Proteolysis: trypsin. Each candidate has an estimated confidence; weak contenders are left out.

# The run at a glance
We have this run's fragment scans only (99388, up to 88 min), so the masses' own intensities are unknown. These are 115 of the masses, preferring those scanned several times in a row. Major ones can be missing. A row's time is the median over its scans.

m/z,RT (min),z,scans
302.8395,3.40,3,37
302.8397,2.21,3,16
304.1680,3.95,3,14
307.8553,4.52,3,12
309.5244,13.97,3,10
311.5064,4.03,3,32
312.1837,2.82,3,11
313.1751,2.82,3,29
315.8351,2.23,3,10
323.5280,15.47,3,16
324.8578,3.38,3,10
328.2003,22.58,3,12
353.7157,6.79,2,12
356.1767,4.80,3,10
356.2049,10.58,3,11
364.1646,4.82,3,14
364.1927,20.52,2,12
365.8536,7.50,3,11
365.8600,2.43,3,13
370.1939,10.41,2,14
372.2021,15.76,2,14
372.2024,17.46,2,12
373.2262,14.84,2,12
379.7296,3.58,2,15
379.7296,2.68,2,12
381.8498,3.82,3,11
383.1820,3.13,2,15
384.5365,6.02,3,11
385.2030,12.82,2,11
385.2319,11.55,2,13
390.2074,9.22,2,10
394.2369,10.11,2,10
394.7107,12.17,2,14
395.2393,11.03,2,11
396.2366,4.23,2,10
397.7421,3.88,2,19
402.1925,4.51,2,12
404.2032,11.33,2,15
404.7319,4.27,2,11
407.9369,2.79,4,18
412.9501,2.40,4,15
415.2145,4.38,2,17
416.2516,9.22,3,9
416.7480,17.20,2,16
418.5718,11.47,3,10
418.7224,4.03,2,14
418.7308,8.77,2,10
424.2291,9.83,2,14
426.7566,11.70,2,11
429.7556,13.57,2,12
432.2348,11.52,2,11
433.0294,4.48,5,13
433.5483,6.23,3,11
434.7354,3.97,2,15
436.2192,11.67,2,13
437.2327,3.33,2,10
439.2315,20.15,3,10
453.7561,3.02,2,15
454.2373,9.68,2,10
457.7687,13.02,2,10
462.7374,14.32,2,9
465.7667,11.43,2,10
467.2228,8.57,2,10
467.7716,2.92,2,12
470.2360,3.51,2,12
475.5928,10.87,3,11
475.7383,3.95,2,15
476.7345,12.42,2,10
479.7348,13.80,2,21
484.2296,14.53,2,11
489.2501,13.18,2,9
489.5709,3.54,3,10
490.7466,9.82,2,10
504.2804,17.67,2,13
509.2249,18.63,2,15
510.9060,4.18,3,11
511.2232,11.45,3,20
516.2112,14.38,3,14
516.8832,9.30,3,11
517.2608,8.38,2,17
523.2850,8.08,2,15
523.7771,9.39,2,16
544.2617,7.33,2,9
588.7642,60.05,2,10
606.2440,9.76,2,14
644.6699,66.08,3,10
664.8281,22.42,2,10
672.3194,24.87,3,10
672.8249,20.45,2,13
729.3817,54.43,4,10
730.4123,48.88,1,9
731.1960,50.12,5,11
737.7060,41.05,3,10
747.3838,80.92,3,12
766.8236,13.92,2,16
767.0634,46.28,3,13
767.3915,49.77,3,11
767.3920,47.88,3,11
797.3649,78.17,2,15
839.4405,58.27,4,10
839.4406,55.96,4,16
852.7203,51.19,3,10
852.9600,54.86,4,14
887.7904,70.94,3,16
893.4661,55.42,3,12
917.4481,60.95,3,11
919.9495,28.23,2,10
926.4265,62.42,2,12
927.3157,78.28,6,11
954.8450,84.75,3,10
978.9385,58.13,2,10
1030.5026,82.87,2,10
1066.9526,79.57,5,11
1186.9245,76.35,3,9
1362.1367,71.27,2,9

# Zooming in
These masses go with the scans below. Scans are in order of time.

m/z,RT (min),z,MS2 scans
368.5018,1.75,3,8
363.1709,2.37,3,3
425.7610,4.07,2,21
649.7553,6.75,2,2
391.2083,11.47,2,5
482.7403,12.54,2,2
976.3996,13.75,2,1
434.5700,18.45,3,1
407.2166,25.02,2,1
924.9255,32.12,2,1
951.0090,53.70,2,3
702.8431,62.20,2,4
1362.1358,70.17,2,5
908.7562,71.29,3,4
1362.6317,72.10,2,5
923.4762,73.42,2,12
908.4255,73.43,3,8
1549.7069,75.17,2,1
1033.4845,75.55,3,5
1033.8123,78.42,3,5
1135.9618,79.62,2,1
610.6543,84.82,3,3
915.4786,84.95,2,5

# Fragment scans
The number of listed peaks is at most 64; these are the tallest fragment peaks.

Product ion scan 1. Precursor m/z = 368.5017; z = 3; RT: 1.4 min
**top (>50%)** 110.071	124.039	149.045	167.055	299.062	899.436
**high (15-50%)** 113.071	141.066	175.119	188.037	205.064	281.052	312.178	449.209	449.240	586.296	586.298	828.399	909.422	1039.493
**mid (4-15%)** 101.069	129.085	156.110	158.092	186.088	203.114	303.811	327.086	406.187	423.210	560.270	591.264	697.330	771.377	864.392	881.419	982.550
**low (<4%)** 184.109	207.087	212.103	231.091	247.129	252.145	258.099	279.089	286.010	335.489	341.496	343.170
Fragment annotation: [(175.119, "y1 +R"), (312.178, "y2 +H"), (449.240, "y3 +H"), (586.296, "y4 +H"), (771.377, "y6 +GQ"), (828.399, "y7 +G"), (899.436, "y8 +A"), (205.064, "b2 +GM[+15.9949]"), (158.092, "y1-NH3"), (697.330, "y5-NH3"), (406.187, "y7-NH3++"), (141.066, "b2-CH4SO"), (212.103, "b3-CH4SO"), (591.264, "b7-CH4SO"), (186.088, "int. AGG"), (110.071, "imm(H)")]
Ranking:
- GM[+15.9949]AGGQHHHR: 99%

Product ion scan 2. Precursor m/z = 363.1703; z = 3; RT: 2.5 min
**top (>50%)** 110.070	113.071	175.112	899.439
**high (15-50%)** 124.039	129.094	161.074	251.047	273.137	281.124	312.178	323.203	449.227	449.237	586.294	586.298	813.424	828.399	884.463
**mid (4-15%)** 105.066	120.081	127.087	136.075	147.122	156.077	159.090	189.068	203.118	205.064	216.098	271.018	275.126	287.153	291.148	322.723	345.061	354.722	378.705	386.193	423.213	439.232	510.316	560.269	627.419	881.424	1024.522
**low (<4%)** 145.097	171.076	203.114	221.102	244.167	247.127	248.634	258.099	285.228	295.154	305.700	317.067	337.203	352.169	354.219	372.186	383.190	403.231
Compared with scan 1, the neutral mass is about 15.99 Da lighter. Recurring here: scan 1's y2, y3, y4, y7 and y8. Shifted by that mass: scan 1's b2 to 189.068.
Fragment annotation: [(312.178, "y2 +HR"), (449.237, "y3 +H"), (586.294, "y4 +H"), (386.193, "y6++ +GQ"), (828.399, "y7 +G"), (899.439, "y8 +A"), (189.068, "b2 +GM"), (295.154, "y2-NH3"), (161.074, "a2"), (110.070, "imm(H)")]
Ranking:
- GMAGGQHHHR: 99%

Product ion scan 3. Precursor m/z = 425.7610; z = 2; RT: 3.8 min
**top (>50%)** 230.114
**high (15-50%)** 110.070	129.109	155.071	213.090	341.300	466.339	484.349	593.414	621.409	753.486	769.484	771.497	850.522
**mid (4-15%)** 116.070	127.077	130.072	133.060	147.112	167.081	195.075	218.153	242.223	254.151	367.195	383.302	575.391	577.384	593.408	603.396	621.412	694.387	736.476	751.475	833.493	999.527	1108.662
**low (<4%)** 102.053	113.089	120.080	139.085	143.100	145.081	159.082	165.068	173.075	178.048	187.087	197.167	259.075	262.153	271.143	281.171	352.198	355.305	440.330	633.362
Fragment annotation: [(147.112, "y1 +K"), (218.153, "y2 +A"), (621.409, "y5 +KFK"), (230.114, "b2 +TQ"), (633.362, "b5 +KFK"), (213.090, "b2-NH3"), (120.080, "imm(F)")]
Ranking:
- TQKFKAK: 70%

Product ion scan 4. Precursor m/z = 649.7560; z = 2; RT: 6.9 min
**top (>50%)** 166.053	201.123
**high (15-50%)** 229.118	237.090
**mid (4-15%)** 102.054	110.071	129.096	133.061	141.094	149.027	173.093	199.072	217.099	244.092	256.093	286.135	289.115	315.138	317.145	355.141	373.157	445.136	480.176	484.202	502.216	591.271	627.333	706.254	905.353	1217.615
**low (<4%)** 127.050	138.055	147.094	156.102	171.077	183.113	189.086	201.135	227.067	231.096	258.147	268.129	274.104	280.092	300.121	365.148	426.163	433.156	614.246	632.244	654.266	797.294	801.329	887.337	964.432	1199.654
Fragment annotation: [(166.053, "y1 +M[+15.9949]"), (237.090, "y2 +A"), (365.148, "y3 +Q"), (480.176, "y4 +D"), (797.294, "y7 +STE"), (229.118, "b2 +DI"), (502.216, "b5 +GSE"), (173.093, "y2-CH4SO"), (268.129, "b3-H2O"), (484.202, "b5-H2O"), (801.329, "b8-H2O"), (201.123, "a2"), (258.147, "a3"), (171.077, "int. ST-H2O"), (189.086, "int. ST"), (231.096, "int. TE"), (244.092, "int. DQ"), (256.093, "int. GSE-H2O"), (274.104, "int. GSE"), (433.156, "int. STED"), (102.054, "imm(E)")]
Ranking:
- DIGSESTEDQAM[+15.9949]: 99%

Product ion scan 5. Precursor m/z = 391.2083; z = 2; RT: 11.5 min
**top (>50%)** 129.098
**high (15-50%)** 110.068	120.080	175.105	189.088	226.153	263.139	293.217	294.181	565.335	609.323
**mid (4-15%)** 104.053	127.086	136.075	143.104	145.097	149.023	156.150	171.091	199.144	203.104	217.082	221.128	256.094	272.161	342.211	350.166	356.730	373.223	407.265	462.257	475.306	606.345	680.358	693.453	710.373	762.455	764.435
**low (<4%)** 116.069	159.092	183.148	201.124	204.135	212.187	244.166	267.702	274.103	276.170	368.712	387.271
Fragment annotation: [(294.181, "y2 +FK"), (407.265, "y3 +L"), (565.335, "y5 +SA"), (680.358, "y6 +D"), (217.082, "b2 +TD"), (276.170, "y2-H2O"), (189.088, "a2"), (120.080, "imm(F)")]
Ranking:
- TDSALFK: 45%

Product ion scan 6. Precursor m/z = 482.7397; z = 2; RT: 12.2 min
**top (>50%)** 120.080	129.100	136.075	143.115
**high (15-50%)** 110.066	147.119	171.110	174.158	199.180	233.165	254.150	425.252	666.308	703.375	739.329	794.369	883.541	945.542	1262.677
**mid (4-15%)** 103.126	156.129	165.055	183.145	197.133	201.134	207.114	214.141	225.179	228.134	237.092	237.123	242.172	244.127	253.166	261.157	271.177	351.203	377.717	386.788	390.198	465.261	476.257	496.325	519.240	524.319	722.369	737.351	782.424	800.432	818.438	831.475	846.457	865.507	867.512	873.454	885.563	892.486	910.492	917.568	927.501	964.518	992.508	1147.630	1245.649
Fragment annotation: [(390.198, "y3 +NEK"), (519.240, "y4 +E"), (666.308, "y5 +F"), (737.351, "y6 +A"), (794.369, "y7 +G"), (171.110, "b2 +GL"), (228.134, "b3 +G"), (120.080, "imm(F)")]
Ranking:
- GLGAFENEK: 98%

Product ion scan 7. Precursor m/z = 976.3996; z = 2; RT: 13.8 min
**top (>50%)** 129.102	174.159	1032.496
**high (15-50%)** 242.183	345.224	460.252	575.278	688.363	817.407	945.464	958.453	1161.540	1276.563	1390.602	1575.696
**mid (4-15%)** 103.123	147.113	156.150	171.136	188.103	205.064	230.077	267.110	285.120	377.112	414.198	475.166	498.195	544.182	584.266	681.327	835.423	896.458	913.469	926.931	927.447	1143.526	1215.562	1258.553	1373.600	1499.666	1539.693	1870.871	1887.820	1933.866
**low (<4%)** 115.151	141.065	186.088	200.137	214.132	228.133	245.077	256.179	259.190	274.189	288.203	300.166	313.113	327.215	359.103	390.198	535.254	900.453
Fragment annotation: [(288.203, "y2 +LR"), (345.224, "y3 +G"), (460.252, "y4 +D"), (575.278, "y5 +D"), (688.363, "y6 +I"), (817.407, "y7 +E"), (945.464, "y8 +Q"), (1032.496, "y9 +S"), (1161.540, "y10 +E"), (1276.563, "y11 +D"), (1390.602, "y12 +N"), (1575.696, "y14 +GQ"), (230.077, "b3 +GDG"), (377.112, "b4 +M[+15.9949]"), (327.215, "y3-H2O"), (927.447, "y8-H2O"), (1143.526, "y10-H2O"), (1258.553, "y11-H2O"), (313.113, "b4-CH4SO"), (359.103, "b4-H2O"), (498.195, "b6-CH4SO"), (544.182, "b6-H2O"), (186.088, "int. GQ"), (205.064, "int. GM[+15.9949]"), (245.077, "int. DE")]
Ranking:
- GDGM[+15.9949]GQNDESQEIDDGLR: 99%

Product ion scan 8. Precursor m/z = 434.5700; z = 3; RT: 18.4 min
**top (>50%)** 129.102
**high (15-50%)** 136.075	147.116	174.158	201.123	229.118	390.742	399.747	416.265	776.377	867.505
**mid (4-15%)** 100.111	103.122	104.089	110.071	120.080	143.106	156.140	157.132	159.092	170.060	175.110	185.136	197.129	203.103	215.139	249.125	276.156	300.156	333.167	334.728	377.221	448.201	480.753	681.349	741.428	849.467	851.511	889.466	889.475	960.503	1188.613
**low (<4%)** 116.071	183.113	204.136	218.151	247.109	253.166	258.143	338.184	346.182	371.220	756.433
Fragment annotation: [(147.116, "y1 +K"), (276.156, "y2 +E"), (448.201, "y4 +N[+0.9840]G"), (776.377, "y7 +AEK"), (889.466, "y8 +L"), (960.503, "y9 +A"), (480.753, "y9++"), (1188.613, "y11 +DL"), (229.118, "b2 +ID"), (129.102, "y1-H2O"), (258.143, "y2-H2O"), (201.123, "a2")]
Ranking:
- IDLALAEKN[+0.9840]GEK: 95%

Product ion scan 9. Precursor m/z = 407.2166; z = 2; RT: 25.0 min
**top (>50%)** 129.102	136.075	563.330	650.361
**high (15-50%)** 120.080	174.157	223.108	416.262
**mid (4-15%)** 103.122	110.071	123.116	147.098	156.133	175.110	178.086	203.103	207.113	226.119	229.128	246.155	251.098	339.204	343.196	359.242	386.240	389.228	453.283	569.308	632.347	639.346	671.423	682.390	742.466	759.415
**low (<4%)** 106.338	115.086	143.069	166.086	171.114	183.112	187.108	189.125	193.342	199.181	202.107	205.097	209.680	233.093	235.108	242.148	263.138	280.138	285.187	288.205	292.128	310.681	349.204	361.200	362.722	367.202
Fragment annotation: [(246.155, "y2 +AR"), (359.242, "y3 +L"), (416.262, "y4 +G"), (563.330, "y5 +F"), (650.361, "y6 +S"), (251.098, "b2 +YS"), (229.128, "y2-NH3"), (632.347, "y6-H2O"), (233.093, "b2-H2O"), (223.108, "a2"), (171.114, "int. GL"), (205.097, "int. FG"), (207.113, "int. SF-CO"), (235.108, "int. SF"), (242.148, "int. GLA"), (292.128, "int. SFG"), (120.080, "imm(F)"), (136.075, "imm(Y)")]
Ranking:
- YSFGLAR: 99%

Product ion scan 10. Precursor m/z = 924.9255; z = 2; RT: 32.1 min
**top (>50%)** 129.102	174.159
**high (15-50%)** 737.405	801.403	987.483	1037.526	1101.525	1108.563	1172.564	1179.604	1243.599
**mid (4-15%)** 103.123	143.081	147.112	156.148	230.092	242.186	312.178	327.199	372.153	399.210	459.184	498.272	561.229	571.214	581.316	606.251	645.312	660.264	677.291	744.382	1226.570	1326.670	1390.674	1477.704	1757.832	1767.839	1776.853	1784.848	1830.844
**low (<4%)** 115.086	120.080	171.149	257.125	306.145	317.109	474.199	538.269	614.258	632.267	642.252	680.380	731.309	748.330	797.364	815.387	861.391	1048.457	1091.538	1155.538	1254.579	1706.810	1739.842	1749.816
Fragment annotation: [(312.178, "y2 +HR"), (399.210, "y3 +S"), (645.312, "y5 +M[+15.9949]V"), (744.382, "y6 +V"), (801.403, "y7 +G"), (987.483, "y8 +W"), (1101.525, "y9 +N"), (1172.564, "y10 +A"), (1243.599, "y11 +A"), (1390.674, "y12 +F"), (1477.704, "y13 +S"), (143.081, "b2 +AA"), (257.125, "b3 +N"), (372.153, "b4 +D"), (459.184, "b5 +S"), (606.251, "b6 +F"), (677.291, "b7 +A"), (748.330, "b8 +A"), (1048.457, "b10 +NW"), (581.316, "y5-CH4SO"), (680.380, "y6-CH4SO"), (737.405, "y7-CH4SO"), (1037.526, "y9-CH4SO"), (1108.563, "y10-CH4SO"), (1155.538, "y10-NH3"), (1179.604, "y11-CH4SO"), (1226.570, "y11-NH3"), (1326.670, "y12-CH4SO"), (660.264, "b7-NH3"), (115.086, "a2"), (306.145, "int. SFA"), (317.109, "int. NDS"), (120.080, "imm(F)")]
Ranking:
- AANDSFAANWGVM[+15.9949]VSHR: 99%

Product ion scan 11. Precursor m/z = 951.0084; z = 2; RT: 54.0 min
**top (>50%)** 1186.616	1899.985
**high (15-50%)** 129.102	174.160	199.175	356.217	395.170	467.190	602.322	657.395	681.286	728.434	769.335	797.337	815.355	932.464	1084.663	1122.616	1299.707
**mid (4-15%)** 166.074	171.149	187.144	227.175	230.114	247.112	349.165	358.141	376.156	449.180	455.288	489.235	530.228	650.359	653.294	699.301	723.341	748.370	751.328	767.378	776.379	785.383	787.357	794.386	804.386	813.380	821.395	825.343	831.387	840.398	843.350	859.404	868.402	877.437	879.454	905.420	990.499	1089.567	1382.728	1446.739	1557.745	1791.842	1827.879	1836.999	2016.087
Fragment annotation: [(657.395, "y6"), (728.434, "y7 +A"), (990.499, "y9 +M[+15.9949]D"), (1089.567, "y10 +V"), (1186.616, "y11 +P"), (1299.707, "y12 +L"), (650.359, "y12++"), (1446.739, "y13 +M[+15.9949]"), (227.175, "b2 +LI"), (356.217, "b3 +E"), (455.288, "b4 +V"), (602.322, "b5 +M[+15.9949]"), (129.102, "y1-H2O"), (1122.616, "y11-CH4SO"), (358.141, "int. EVM[+15.9949]-H2O"), (376.156, "int. EVM[+15.9949]"), (530.228, "int. PVM[+15.9949]DA")]
Ranking:
- LIEVM[+15.9949]LPVM[+15.9949]DAPSNLVK: 99%

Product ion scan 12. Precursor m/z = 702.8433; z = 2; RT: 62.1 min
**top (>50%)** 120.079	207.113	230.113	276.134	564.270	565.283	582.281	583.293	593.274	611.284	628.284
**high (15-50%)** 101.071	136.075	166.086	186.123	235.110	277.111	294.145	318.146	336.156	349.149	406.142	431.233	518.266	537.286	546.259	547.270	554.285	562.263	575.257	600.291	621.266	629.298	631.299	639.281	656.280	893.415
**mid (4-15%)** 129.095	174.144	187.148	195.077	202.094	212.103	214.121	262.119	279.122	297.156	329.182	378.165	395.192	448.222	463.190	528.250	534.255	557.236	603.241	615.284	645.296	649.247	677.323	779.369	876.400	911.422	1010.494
Fragment annotation: [(166.086, "y1 +F"), (294.145, "y2 +Q"), (395.192, "y3 +T"), (235.110, "b2 +AY"), (336.156, "b3 +T"), (911.422, "b8"), (1010.494, "b9 +V"), (276.134, "y2-H2O"), (378.165, "y3-NH3"), (318.146, "b3-H2O"), (431.233, "b4-H2O"), (546.259, "b5-NH3"), (779.369, "b7-H2O"), (893.415, "b8-H2O"), (207.113, "a2"), (329.182, "int. TIN"), (349.149, "int. NSF"), (448.222, "int. SFNV"), (463.190, "int. NSFN"), (101.071, "imm(Q)"), (120.079, "imm(F)"), (136.075, "imm(Y)")]
Ranking:
- AYTINSFNVTQF: 99%

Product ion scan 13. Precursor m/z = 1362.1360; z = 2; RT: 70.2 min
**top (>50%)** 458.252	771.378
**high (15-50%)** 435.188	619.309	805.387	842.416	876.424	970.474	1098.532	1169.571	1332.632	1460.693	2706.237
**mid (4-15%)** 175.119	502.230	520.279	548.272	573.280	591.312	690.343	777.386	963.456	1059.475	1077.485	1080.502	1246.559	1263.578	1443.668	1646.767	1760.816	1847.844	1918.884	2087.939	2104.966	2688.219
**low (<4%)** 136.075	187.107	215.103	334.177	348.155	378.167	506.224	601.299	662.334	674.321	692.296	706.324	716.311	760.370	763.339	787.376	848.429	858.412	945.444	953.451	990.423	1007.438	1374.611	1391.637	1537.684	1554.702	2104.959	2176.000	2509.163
Fragment annotation: [(175.119, "y1 +R"), (458.252, "y3 +PW"), (573.280, "y4 +D"), (674.321, "y5 +T"), (771.378, "y6 +P"), (842.416, "y7 +A"), (970.474, "y8 +Q"), (1098.532, "y9 +Q"), (1169.571, "y10 +A"), (1332.632, "y11 +Y"), (1460.693, "y12 +Q"), (1646.767, "y13 +W"), (1760.816, "y14 +N"), (1847.844, "y15 +S"), (1918.884, "y16 +A"), (2104.959, "y17 +W"), (2176.000, "y18 +A"), (2509.163, "y21 +YGI"), (215.103, "b2 +DV"), (378.167, "b3 +Y"), (435.188, "b4 +G"), (548.272, "b5 +I"), (619.309, "b6 +A"), (805.387, "b7 +W"), (876.424, "b8 +A"), (963.456, "b9 +S"), (1263.578, "b11 +NW"), (1391.637, "b12 +Q"), (1554.702, "b13 +Y"), (953.451, "y8-NH3"), (1443.668, "y12-NH3"), (2087.939, "y17-NH3"), (601.299, "b6-H2O"), (787.376, "b7-H2O"), (858.412, "b8-H2O"), (945.444, "b9-H2O"), (1246.559, "b11-NH3"), (1374.611, "b12-NH3"), (1537.684, "b13-NH3"), (187.107, "a2"), (520.279, "a5"), (591.312, "a6"), (848.429, "a8"), (334.177, "int. YGI"), (136.075, "imm(Y)")]
Ranking:
- DVYGIAWASNWQYAQQAPTDPWR: 99%

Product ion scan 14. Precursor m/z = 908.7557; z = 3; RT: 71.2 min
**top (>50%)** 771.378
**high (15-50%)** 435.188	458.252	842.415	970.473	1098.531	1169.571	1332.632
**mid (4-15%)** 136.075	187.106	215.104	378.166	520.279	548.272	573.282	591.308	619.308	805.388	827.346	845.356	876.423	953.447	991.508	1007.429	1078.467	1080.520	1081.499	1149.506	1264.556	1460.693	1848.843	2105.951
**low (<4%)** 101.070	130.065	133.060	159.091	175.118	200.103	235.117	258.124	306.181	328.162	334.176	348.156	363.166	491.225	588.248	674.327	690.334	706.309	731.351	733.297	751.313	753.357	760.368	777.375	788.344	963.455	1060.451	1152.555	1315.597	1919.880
Against scan 13, the neutral mass is about 0.99 Da heavier. Shared peaks include that scan's y5, y6, y7, y8, y9, y10, y11 and y12. Shifted by that mass: that scan's b11 to 1264.556, y15 to 1848.843, y16 to 1919.880, y17 to 2105.951.
Fragment annotation: [(175.118, "y1 +R"), (458.252, "y3 +PW"), (573.282, "y4 +D"), (674.327, "y5 +T"), (771.378, "y6 +P"), (842.415, "y7 +A"), (970.473, "y8 +Q"), (1098.531, "y9 +Q"), (1169.571, "y10 +A"), (1332.632, "y11 +Y"), (1460.693, "y12 +Q"), (1848.843, "y15 +SN[+0.9840]W"), (1919.880, "y16 +A"), (2105.951, "y17 +W"), (215.104, "b2 +DV"), (378.166, "b3 +Y"), (435.188, "b4 +G"), (548.272, "b5 +I"), (619.308, "b6 +A"), (805.388, "b7 +W"), (876.423, "b8 +A"), (963.455, "b9 +S"), (1264.556, "b11 +N[+0.9840]W"), (953.447, "y8-NH3"), (1080.520, "y9-H2O"), (1081.499, "y9-NH3"), (1315.597, "y11-NH3"), (187.106, "a2"), (520.279, "a5"), (200.103, "int. AQ"), (258.124, "int. AW"), (328.162, "int. AQQ"), (334.176, "int. YGI"), (363.166, "int. QYA"), (491.225, "int. QYAQ"), (101.070, "imm(Q)"), (136.075, "imm(Y)"), (159.091, "imm(W)")]
Ranking:
- DVYGIAWASN[+0.9840]WQYAQQAPTDPWR: 98%

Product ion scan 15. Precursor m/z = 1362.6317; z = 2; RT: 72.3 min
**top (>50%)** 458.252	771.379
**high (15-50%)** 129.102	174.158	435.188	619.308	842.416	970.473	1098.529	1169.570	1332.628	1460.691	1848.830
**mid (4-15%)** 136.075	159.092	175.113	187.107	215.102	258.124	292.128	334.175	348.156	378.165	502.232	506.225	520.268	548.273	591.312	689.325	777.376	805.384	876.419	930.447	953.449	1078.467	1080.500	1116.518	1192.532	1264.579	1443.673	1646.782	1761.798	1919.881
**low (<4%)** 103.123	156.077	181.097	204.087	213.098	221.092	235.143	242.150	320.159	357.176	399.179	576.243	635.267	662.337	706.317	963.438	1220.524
Same neutral mass as scan 14, at another charge. The peaks in common include scan 14's y7, y8, y9, y10, y11, y12, y15 and y16.
Fragment annotation: [(458.252, "y3 +PWR"), (771.379, "y6 +PTD"), (842.416, "y7 +A"), (970.473, "y8 +Q"), (1098.529, "y9 +Q"), (1169.570, "y10 +A"), (1332.628, "y11 +Y"), (1460.691, "y12 +Q"), (1646.782, "y13 +W"), (1761.798, "y14 +N[+0.9840]"), (1848.830, "y15 +S"), (1919.881, "y16 +A"), (215.102, "b2 +DV"), (378.165, "b3 +Y"), (435.188, "b4 +G"), (548.273, "b5 +I"), (619.308, "b6 +A"), (805.384, "b7 +W"), (876.419, "b8 +A"), (1264.579, "b11 +SN[+0.9840]W"), (953.449, "y8-NH3"), (1443.673, "y12-NH3"), (187.107, "a2"), (591.312, "a6"), (221.092, "int. YG"), (242.150, "int. GIA"), (258.124, "int. AW"), (292.128, "int. QY"), (320.159, "int. VYG"), (334.175, "int. YGI"), (136.075, "imm(Y)"), (159.092, "imm(W)")]
Ranking:
- DVYGIAWASN[+0.9840]WQYAQQAPTDPWR: 99%

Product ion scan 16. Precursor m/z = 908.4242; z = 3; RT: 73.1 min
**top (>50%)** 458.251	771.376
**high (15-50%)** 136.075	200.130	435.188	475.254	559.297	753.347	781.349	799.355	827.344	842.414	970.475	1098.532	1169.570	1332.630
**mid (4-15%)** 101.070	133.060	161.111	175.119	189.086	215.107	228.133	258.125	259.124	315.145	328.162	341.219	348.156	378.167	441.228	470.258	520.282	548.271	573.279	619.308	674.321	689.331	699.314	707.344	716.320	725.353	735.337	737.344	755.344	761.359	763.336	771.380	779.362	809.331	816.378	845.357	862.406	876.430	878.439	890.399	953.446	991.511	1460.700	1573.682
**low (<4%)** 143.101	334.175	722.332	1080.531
The same neutral mass as scan 13, in a different charge state, but 3 min later. Recurring here: that scan's y5, y6, y7, y8, y9, y10, y11 and y12.
Fragment annotation: [(175.119, "y1 +R"), (458.251, "y3 +PW"), (573.279, "y4 +D"), (674.321, "y5 +T"), (771.380, "y6 +P"), (842.414, "y7 +A"), (970.475, "y8 +Q"), (1098.532, "y9 +Q"), (1169.570, "y10 +A"), (1332.630, "y11 +Y"), (1460.700, "y12 +Q"), (378.167, "b3 +DVY"), (435.188, "b4 +G"), (548.271, "b5 +I"), (619.308, "b6 +A"), (876.430, "b8 +WA"), (441.228, "y3-NH3"), (953.446, "y8-NH3"), (1080.531, "y9-H2O"), (722.332, "y12-NH3++"), (258.125, "int. AW"), (315.145, "int. WQ"), (328.162, "int. AQQ"), (334.175, "int. YGI"), (101.070, "imm(Q)"), (136.075, "imm(Y)")]
Ranking:
- DVYGIAWASNWQYAQQAPTDPWR: 99%

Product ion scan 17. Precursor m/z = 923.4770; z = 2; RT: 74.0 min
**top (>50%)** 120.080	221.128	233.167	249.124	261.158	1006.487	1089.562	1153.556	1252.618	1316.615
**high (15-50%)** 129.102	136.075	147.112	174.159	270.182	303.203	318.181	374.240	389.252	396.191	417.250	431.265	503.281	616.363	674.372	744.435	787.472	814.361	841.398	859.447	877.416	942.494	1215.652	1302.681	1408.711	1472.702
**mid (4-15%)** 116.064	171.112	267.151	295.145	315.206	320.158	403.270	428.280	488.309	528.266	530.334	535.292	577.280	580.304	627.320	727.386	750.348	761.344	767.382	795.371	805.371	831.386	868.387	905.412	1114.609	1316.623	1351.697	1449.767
Fragment annotation: [(147.112, "y1 +K"), (303.203, "y3 +GV"), (503.281, "y5 +EA"), (616.363, "y6 +I"), (744.435, "y7 +Q"), (859.447, "y8 +D"), (1006.487, "y9 +M[+15.9949]"), (1153.556, "y10 +F"), (577.280, "y10++"), (1316.615, "y11 +Y"), (261.158, "b2 +LF"), (374.240, "b3 +L"), (431.265, "b4 +G"), (530.334, "b5 +V"), (1472.702, "b12"), (129.102, "y1-H2O"), (727.386, "y7-NH3"), (1089.562, "y10-CH4SO"), (1252.618, "y11-CH4SO"), (1408.711, "y13-CH4SO"), (233.167, "a2"), (403.270, "a4"), (171.112, "int. LG"), (270.182, "int. LGV"), (318.181, "int. FLG"), (320.158, "int. GVY"), (417.250, "int. FLGV"), (120.080, "imm(F)"), (136.075, "imm(Y)")]
Ranking:
- LFLGVYFM[+15.9949]DQIEAGVK: 99%

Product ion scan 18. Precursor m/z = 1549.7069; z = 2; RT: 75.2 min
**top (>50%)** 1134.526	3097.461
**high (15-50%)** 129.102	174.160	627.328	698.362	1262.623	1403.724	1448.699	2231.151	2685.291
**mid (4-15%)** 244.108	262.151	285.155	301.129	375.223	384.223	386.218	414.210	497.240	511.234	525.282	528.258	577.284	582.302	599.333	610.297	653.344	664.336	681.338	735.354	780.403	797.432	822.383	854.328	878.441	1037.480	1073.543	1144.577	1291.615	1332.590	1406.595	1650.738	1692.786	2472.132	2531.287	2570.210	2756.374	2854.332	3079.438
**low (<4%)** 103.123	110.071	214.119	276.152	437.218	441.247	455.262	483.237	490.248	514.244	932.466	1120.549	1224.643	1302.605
Fragment annotation: [(276.152, "y2 +EK"), (375.223, "y3 +V"), (490.248, "y4 +D"), (577.284, "y5 +S"), (735.354, "y7 +GT"), (822.383, "y8 +S"), (1037.480, "y10 +NT"), (1134.526, "y11 +P"), (1262.623, "y12 +K"), (1448.699, "y13 +W"), (1692.786, "y15 +ED"), (2472.132, "y22"), (244.108, "b2 +GW"), (301.129, "b3 +G"), (414.210, "b4 +I"), (528.258, "b5 +N"), (627.328, "b6 +V"), (698.362, "b7 +A"), (797.432, "b8 +V"), (1073.543, "b10 +FE"), (1144.577, "b11 +A"), (1650.738, "b15"), (129.102, "y1-H2O"), (511.234, "b5-NH3"), (610.297, "b6-NH3"), (681.338, "b7-NH3"), (780.403, "b8-NH3"), (386.218, "a4"), (599.333, "a6"), (214.119, "int. NV"), (285.155, "int. GIN"), (384.223, "int. GINV"), (441.247, "int. KPNT")]
Ranking:
- GWGINVAVFEAFDEDWKPNTSGTSDVEK: 90%

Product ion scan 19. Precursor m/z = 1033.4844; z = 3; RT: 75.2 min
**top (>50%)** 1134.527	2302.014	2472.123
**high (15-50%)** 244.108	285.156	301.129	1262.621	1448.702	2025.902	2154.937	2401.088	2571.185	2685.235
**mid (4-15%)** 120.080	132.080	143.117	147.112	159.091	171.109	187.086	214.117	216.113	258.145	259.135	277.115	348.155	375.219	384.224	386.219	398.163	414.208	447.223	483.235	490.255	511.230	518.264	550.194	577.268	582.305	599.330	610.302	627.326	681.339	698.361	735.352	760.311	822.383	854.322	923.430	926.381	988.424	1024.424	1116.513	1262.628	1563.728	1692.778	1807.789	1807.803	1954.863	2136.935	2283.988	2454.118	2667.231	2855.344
Same neutral mass as scan 18, in a different charge state and at about the same time. Shared peaks include scan 18's y4, y7, y8, y11, y12, y13, y15 and y22.
Fragment annotation: [(147.112, "y1 +K"), (375.219, "y3 +VE"), (490.255, "y4 +D"), (735.352, "y7 +GTS"), (822.383, "y8 +S"), (923.430, "y9 +T"), (1134.527, "y11 +PN"), (1262.621, "y12 +K"), (1448.702, "y13 +W"), (1563.728, "y14 +D"), (1692.778, "y15 +E"), (1807.803, "y16 +D"), (1954.863, "y17 +F"), (2025.902, "y18 +A"), (2154.937, "y19 +E"), (2302.014, "y20 +F"), (2401.088, "y21 +V"), (2472.123, "y22 +A"), (2571.185, "y23 +V"), (2685.235, "y24 +N"), (2855.344, "y26 +GI"), (244.108, "b2 +GW"), (301.129, "b3 +G"), (414.208, "b4 +I"), (627.326, "b6 +NV"), (698.361, "b7 +A"), (258.145, "y2-H2O"), (1116.513, "y11-H2O"), (2136.935, "y19-H2O"), (2283.988, "y20-H2O"), (2454.118, "y22-H2O"), (2667.231, "y24-H2O"), (511.230, "b5-NH3"), (610.302, "b6-NH3"), (681.339, "b7-NH3"), (216.113, "a2"), (386.219, "a4"), (599.330, "a6"), (214.117, "int. NV"), (285.156, "int. GIN"), (348.155, "int. FEA"), (384.224, "int. GINV"), (447.223, "int. AVFE"), (120.080, "imm(F)"), (159.091, "imm(W)")]
Ranking:
- GWGINVAVFEAFDEDWKPNTSGTSDVEK: 99%

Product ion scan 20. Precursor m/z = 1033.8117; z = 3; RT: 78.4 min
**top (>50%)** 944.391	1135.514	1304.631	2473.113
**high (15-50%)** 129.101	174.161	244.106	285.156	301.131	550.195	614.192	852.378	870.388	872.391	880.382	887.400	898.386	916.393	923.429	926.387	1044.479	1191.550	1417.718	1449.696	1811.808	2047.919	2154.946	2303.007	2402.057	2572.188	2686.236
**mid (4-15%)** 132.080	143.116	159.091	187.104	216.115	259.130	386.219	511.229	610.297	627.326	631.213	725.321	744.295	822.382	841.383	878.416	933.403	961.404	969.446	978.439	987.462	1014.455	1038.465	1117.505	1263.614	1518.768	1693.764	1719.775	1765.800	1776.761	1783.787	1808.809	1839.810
Relative to scan 19, this peptide measures about 0.98 Da heavier. Shared peaks include that scan's b2, b3, b6, y8 and y9. Moved by the same mass: that scan's y11 to 1135.514, y12 to 1263.614, y13 to 1449.696, y15 to 1693.764, y16 to 1808.809.
Fragment annotation: [(822.382, "y8"), (923.429, "y9 +T"), (1038.465, "y10 +N[+0.9840]"), (1135.514, "y11 +P"), (1263.614, "y12 +K"), (1449.696, "y13 +W"), (1693.764, "y15 +ED"), (1808.809, "y16 +D"), (978.439, "y17++ +F"), (2303.007, "y20 +FEA"), (2402.057, "y21 +V"), (2473.113, "y22 +A"), (2572.188, "y23 +V"), (2686.236, "y24 +N"), (244.106, "b2 +GW"), (301.131, "b3 +G"), (627.326, "b6 +INV"), (259.130, "y2-NH3"), (1117.505, "y11-H2O"), (511.229, "b5-NH3"), (610.297, "b6-NH3"), (216.115, "a2"), (285.156, "int. GIN"), (159.091, "imm(W)")]
Ranking:
- GWGINVAVFEAFDEDWKPN[+0.9840]TSGTSDVEK: 99%

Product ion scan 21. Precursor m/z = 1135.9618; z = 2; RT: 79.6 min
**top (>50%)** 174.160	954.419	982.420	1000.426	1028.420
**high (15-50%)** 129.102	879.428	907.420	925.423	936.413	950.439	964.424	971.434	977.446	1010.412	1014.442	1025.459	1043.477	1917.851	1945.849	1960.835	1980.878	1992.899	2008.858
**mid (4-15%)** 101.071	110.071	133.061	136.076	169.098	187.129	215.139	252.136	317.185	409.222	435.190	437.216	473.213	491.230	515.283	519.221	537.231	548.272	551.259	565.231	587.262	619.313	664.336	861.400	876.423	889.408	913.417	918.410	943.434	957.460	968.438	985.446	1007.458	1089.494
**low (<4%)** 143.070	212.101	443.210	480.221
Fragment annotation: no assignments
Ranking: unknown

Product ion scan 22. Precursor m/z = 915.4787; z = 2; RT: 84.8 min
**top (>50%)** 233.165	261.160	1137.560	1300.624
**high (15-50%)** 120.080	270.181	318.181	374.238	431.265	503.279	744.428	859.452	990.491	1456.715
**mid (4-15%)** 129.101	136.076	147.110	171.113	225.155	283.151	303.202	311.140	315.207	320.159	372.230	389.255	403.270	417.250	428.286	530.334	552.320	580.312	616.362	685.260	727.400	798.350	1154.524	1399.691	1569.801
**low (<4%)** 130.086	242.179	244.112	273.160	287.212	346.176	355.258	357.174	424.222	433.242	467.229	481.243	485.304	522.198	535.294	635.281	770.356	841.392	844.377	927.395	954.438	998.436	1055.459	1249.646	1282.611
Against scan 17, this peptide measures about 16.00 Da lighter. The peaks in common include scan 17's b4, b5, y1, y3, y5, y6, y7 and y8. Shifted by that mass: that scan's b12 to 1456.715, y9 to 990.491, y10 to 1137.560, y11 to 1300.624.
Fragment annotation: [(147.110, "y1 +K"), (303.202, "y3 +GV"), (503.279, "y5 +EA"), (616.362, "y6 +I"), (744.428, "y7 +Q"), (859.452, "y8 +D"), (990.491, "y9 +M"), (1137.560, "y10 +F"), (1300.624, "y11 +Y"), (1399.691, "y12 +V"), (1569.801, "y14 +LG"), (261.160, "b2 +LF"), (431.265, "b4 +LG"), (530.334, "b5 +V"), (1456.715, "b12"), (129.101, "y1-H2O"), (130.086, "y1-NH3"), (727.400, "y7-NH3"), (1282.611, "y11-H2O"), (233.165, "a2"), (403.270, "a4"), (171.113, "int. LG"), (270.181, "int. LGV"), (311.140, "int. YF"), (318.181, "int. FLG"), (320.159, "int. GVY"), (357.174, "int. DQI"), (417.250, "int. FLGV"), (433.242, "int. LGVY"), (467.229, "int. GVYF"), (522.198, "int. FMDQ"), (120.080, "imm(F)"), (136.076, "imm(Y)")]
Ranking:
- LFLGVYFMDQIEAGVK: 99%

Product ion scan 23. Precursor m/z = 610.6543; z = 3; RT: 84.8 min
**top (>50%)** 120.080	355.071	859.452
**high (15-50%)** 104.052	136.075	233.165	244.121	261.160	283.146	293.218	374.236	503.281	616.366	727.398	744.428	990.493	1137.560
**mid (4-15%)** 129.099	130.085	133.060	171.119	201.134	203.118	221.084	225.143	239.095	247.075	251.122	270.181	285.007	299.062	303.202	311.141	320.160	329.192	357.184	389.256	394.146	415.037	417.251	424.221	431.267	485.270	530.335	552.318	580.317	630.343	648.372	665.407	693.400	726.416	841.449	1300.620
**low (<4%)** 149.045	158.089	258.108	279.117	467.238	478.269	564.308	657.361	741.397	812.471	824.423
The same neutral mass as scan 22, at another charge and at about the same time. Shared peaks include that scan's y3, y5, y6, y7, y8, y9, y10 and y11.
Fragment annotation: [(303.202, "y3 +GVK"), (374.236, "y4 +A"), (503.281, "y5 +E"), (616.366, "y6 +I"), (744.428, "y7 +Q"), (859.452, "y8 +D"), (990.493, "y9 +M"), (1137.560, "y10 +F"), (1300.620, "y11 +Y"), (261.160, "b2 +LF"), (431.267, "b4 +LG"), (530.335, "b5 +V"), (693.400, "b6 +Y"), (130.085, "y1-NH3"), (485.270, "y5-H2O"), (726.416, "y7-H2O"), (727.398, "y7-NH3"), (841.449, "y8-H2O"), (233.165, "a2"), (665.407, "a6"), (247.075, "int. MD"), (251.122, "int. FM-CO"), (258.108, "int. EAG"), (270.181, "int. LGV"), (279.117, "int. FM"), (283.146, "int. YF-CO"), (311.141, "int. YF"), (320.160, "int. GVY"), (394.146, "int. FMD"), (417.251, "int. FLGV"), (104.052, "imm(M)"), (120.080, "imm(F)"), (136.075, "imm(Y)")]
Ranking:
- LFLGVYFMDQIEAGVK: 99%

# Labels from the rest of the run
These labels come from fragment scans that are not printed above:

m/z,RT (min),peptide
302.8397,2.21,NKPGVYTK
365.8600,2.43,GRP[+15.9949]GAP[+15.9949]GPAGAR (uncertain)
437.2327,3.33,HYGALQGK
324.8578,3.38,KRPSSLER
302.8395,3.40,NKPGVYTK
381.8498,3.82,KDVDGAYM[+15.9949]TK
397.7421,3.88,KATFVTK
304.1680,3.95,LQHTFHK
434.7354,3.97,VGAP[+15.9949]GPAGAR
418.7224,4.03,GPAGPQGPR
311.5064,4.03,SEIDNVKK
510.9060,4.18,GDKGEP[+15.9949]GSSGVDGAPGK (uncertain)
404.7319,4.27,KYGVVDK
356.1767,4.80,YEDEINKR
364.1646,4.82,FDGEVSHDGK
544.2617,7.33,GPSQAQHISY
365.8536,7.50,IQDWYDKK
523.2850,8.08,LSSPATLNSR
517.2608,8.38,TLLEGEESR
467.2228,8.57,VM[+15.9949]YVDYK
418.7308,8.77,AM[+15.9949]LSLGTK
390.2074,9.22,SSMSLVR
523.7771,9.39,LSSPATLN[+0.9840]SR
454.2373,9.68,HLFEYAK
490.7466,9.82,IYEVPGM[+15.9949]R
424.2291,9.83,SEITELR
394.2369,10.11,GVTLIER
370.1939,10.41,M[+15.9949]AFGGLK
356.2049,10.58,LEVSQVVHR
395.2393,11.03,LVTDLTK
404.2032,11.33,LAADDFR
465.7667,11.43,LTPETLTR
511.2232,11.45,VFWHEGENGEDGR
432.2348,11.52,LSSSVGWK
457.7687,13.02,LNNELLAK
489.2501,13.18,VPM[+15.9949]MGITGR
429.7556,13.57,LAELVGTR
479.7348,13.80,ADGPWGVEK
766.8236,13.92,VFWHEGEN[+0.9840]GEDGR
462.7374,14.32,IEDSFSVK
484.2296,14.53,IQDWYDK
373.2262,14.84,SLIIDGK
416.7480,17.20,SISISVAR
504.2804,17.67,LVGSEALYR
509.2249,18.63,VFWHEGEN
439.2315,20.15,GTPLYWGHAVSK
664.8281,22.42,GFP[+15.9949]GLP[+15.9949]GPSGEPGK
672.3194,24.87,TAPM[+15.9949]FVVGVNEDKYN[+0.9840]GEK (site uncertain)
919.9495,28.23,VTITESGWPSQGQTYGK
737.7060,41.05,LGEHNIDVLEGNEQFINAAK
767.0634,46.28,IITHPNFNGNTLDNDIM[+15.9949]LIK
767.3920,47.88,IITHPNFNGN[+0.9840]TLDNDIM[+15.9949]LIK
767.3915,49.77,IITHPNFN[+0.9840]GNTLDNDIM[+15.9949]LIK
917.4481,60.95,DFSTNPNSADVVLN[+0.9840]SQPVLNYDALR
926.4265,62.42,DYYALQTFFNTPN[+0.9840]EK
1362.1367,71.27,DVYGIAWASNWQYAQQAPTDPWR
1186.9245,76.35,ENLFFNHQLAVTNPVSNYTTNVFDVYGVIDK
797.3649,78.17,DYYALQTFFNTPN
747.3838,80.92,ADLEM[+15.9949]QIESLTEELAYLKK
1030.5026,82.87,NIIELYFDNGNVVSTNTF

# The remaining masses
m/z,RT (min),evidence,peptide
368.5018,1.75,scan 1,GM[+15.9949]AGGQHHHR
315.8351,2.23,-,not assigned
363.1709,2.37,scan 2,GMAGGQHHHR
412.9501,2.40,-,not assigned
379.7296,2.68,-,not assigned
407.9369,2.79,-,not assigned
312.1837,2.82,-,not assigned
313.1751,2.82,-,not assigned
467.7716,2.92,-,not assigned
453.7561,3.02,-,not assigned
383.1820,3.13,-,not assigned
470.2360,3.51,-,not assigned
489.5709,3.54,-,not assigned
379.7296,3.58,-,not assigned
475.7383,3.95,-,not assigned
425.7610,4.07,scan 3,TQKFKAK (uncertain)
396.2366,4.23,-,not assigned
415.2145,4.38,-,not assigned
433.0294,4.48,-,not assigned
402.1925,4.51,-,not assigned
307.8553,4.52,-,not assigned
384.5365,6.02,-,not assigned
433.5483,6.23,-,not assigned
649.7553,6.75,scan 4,DIGSESTEDQAM[+15.9949]
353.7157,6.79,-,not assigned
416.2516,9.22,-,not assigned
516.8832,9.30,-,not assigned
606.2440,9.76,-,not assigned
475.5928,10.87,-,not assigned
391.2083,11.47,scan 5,TDSALFK (only a guess)
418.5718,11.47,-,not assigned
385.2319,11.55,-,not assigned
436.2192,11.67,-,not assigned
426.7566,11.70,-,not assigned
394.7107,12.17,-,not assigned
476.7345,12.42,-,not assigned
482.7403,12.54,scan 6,GLGAFENEK
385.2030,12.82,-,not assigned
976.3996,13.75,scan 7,GDGM[+15.9949]GQNDESQEIDDGLR
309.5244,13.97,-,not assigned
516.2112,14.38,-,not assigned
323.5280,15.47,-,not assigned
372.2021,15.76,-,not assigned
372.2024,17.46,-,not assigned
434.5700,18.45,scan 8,IDLALAEKN[+0.9840]GEK
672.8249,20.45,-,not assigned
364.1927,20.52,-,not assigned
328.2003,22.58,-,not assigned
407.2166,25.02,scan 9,YSFGLAR
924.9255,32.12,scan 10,AANDSFAANWGVM[+15.9949]VSHR
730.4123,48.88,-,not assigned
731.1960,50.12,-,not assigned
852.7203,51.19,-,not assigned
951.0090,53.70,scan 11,LIEVM[+15.9949]LPVM[+15.9949]DAPSNLVK
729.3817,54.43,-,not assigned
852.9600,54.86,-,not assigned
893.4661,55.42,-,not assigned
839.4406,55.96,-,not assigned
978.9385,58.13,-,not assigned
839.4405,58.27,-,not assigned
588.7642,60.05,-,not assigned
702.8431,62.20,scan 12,AYTINSFNVTQF
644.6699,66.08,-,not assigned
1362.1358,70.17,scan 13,DVYGIAWASNWQYAQQAPTDPWR
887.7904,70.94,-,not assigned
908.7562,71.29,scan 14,DVYGIAWASN[+0.9840]WQYAQQAPTDPWR
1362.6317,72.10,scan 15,DVYGIAWASN[+0.9840]WQYAQQAPTDPWR
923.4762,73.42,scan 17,LFLGVYFM[+15.9949]DQIEAGVK
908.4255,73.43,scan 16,DVYGIAWASNWQYAQQAPTDPWR
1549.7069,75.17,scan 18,GWGINVAVFEAFDEDWKPNTSGTSDVEK
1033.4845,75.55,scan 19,GWGINVAVFEAFDEDWKPNTSGTSDVEK
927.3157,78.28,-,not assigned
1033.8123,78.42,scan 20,GWGINVAVFEAFDEDWKPN[+0.9840]TSGTSDVEK
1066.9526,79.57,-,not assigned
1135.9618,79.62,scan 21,not assigned
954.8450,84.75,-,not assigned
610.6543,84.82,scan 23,LFLGVYFMDQIEAGVK
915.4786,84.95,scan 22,LFLGVYFMDQIEAGVK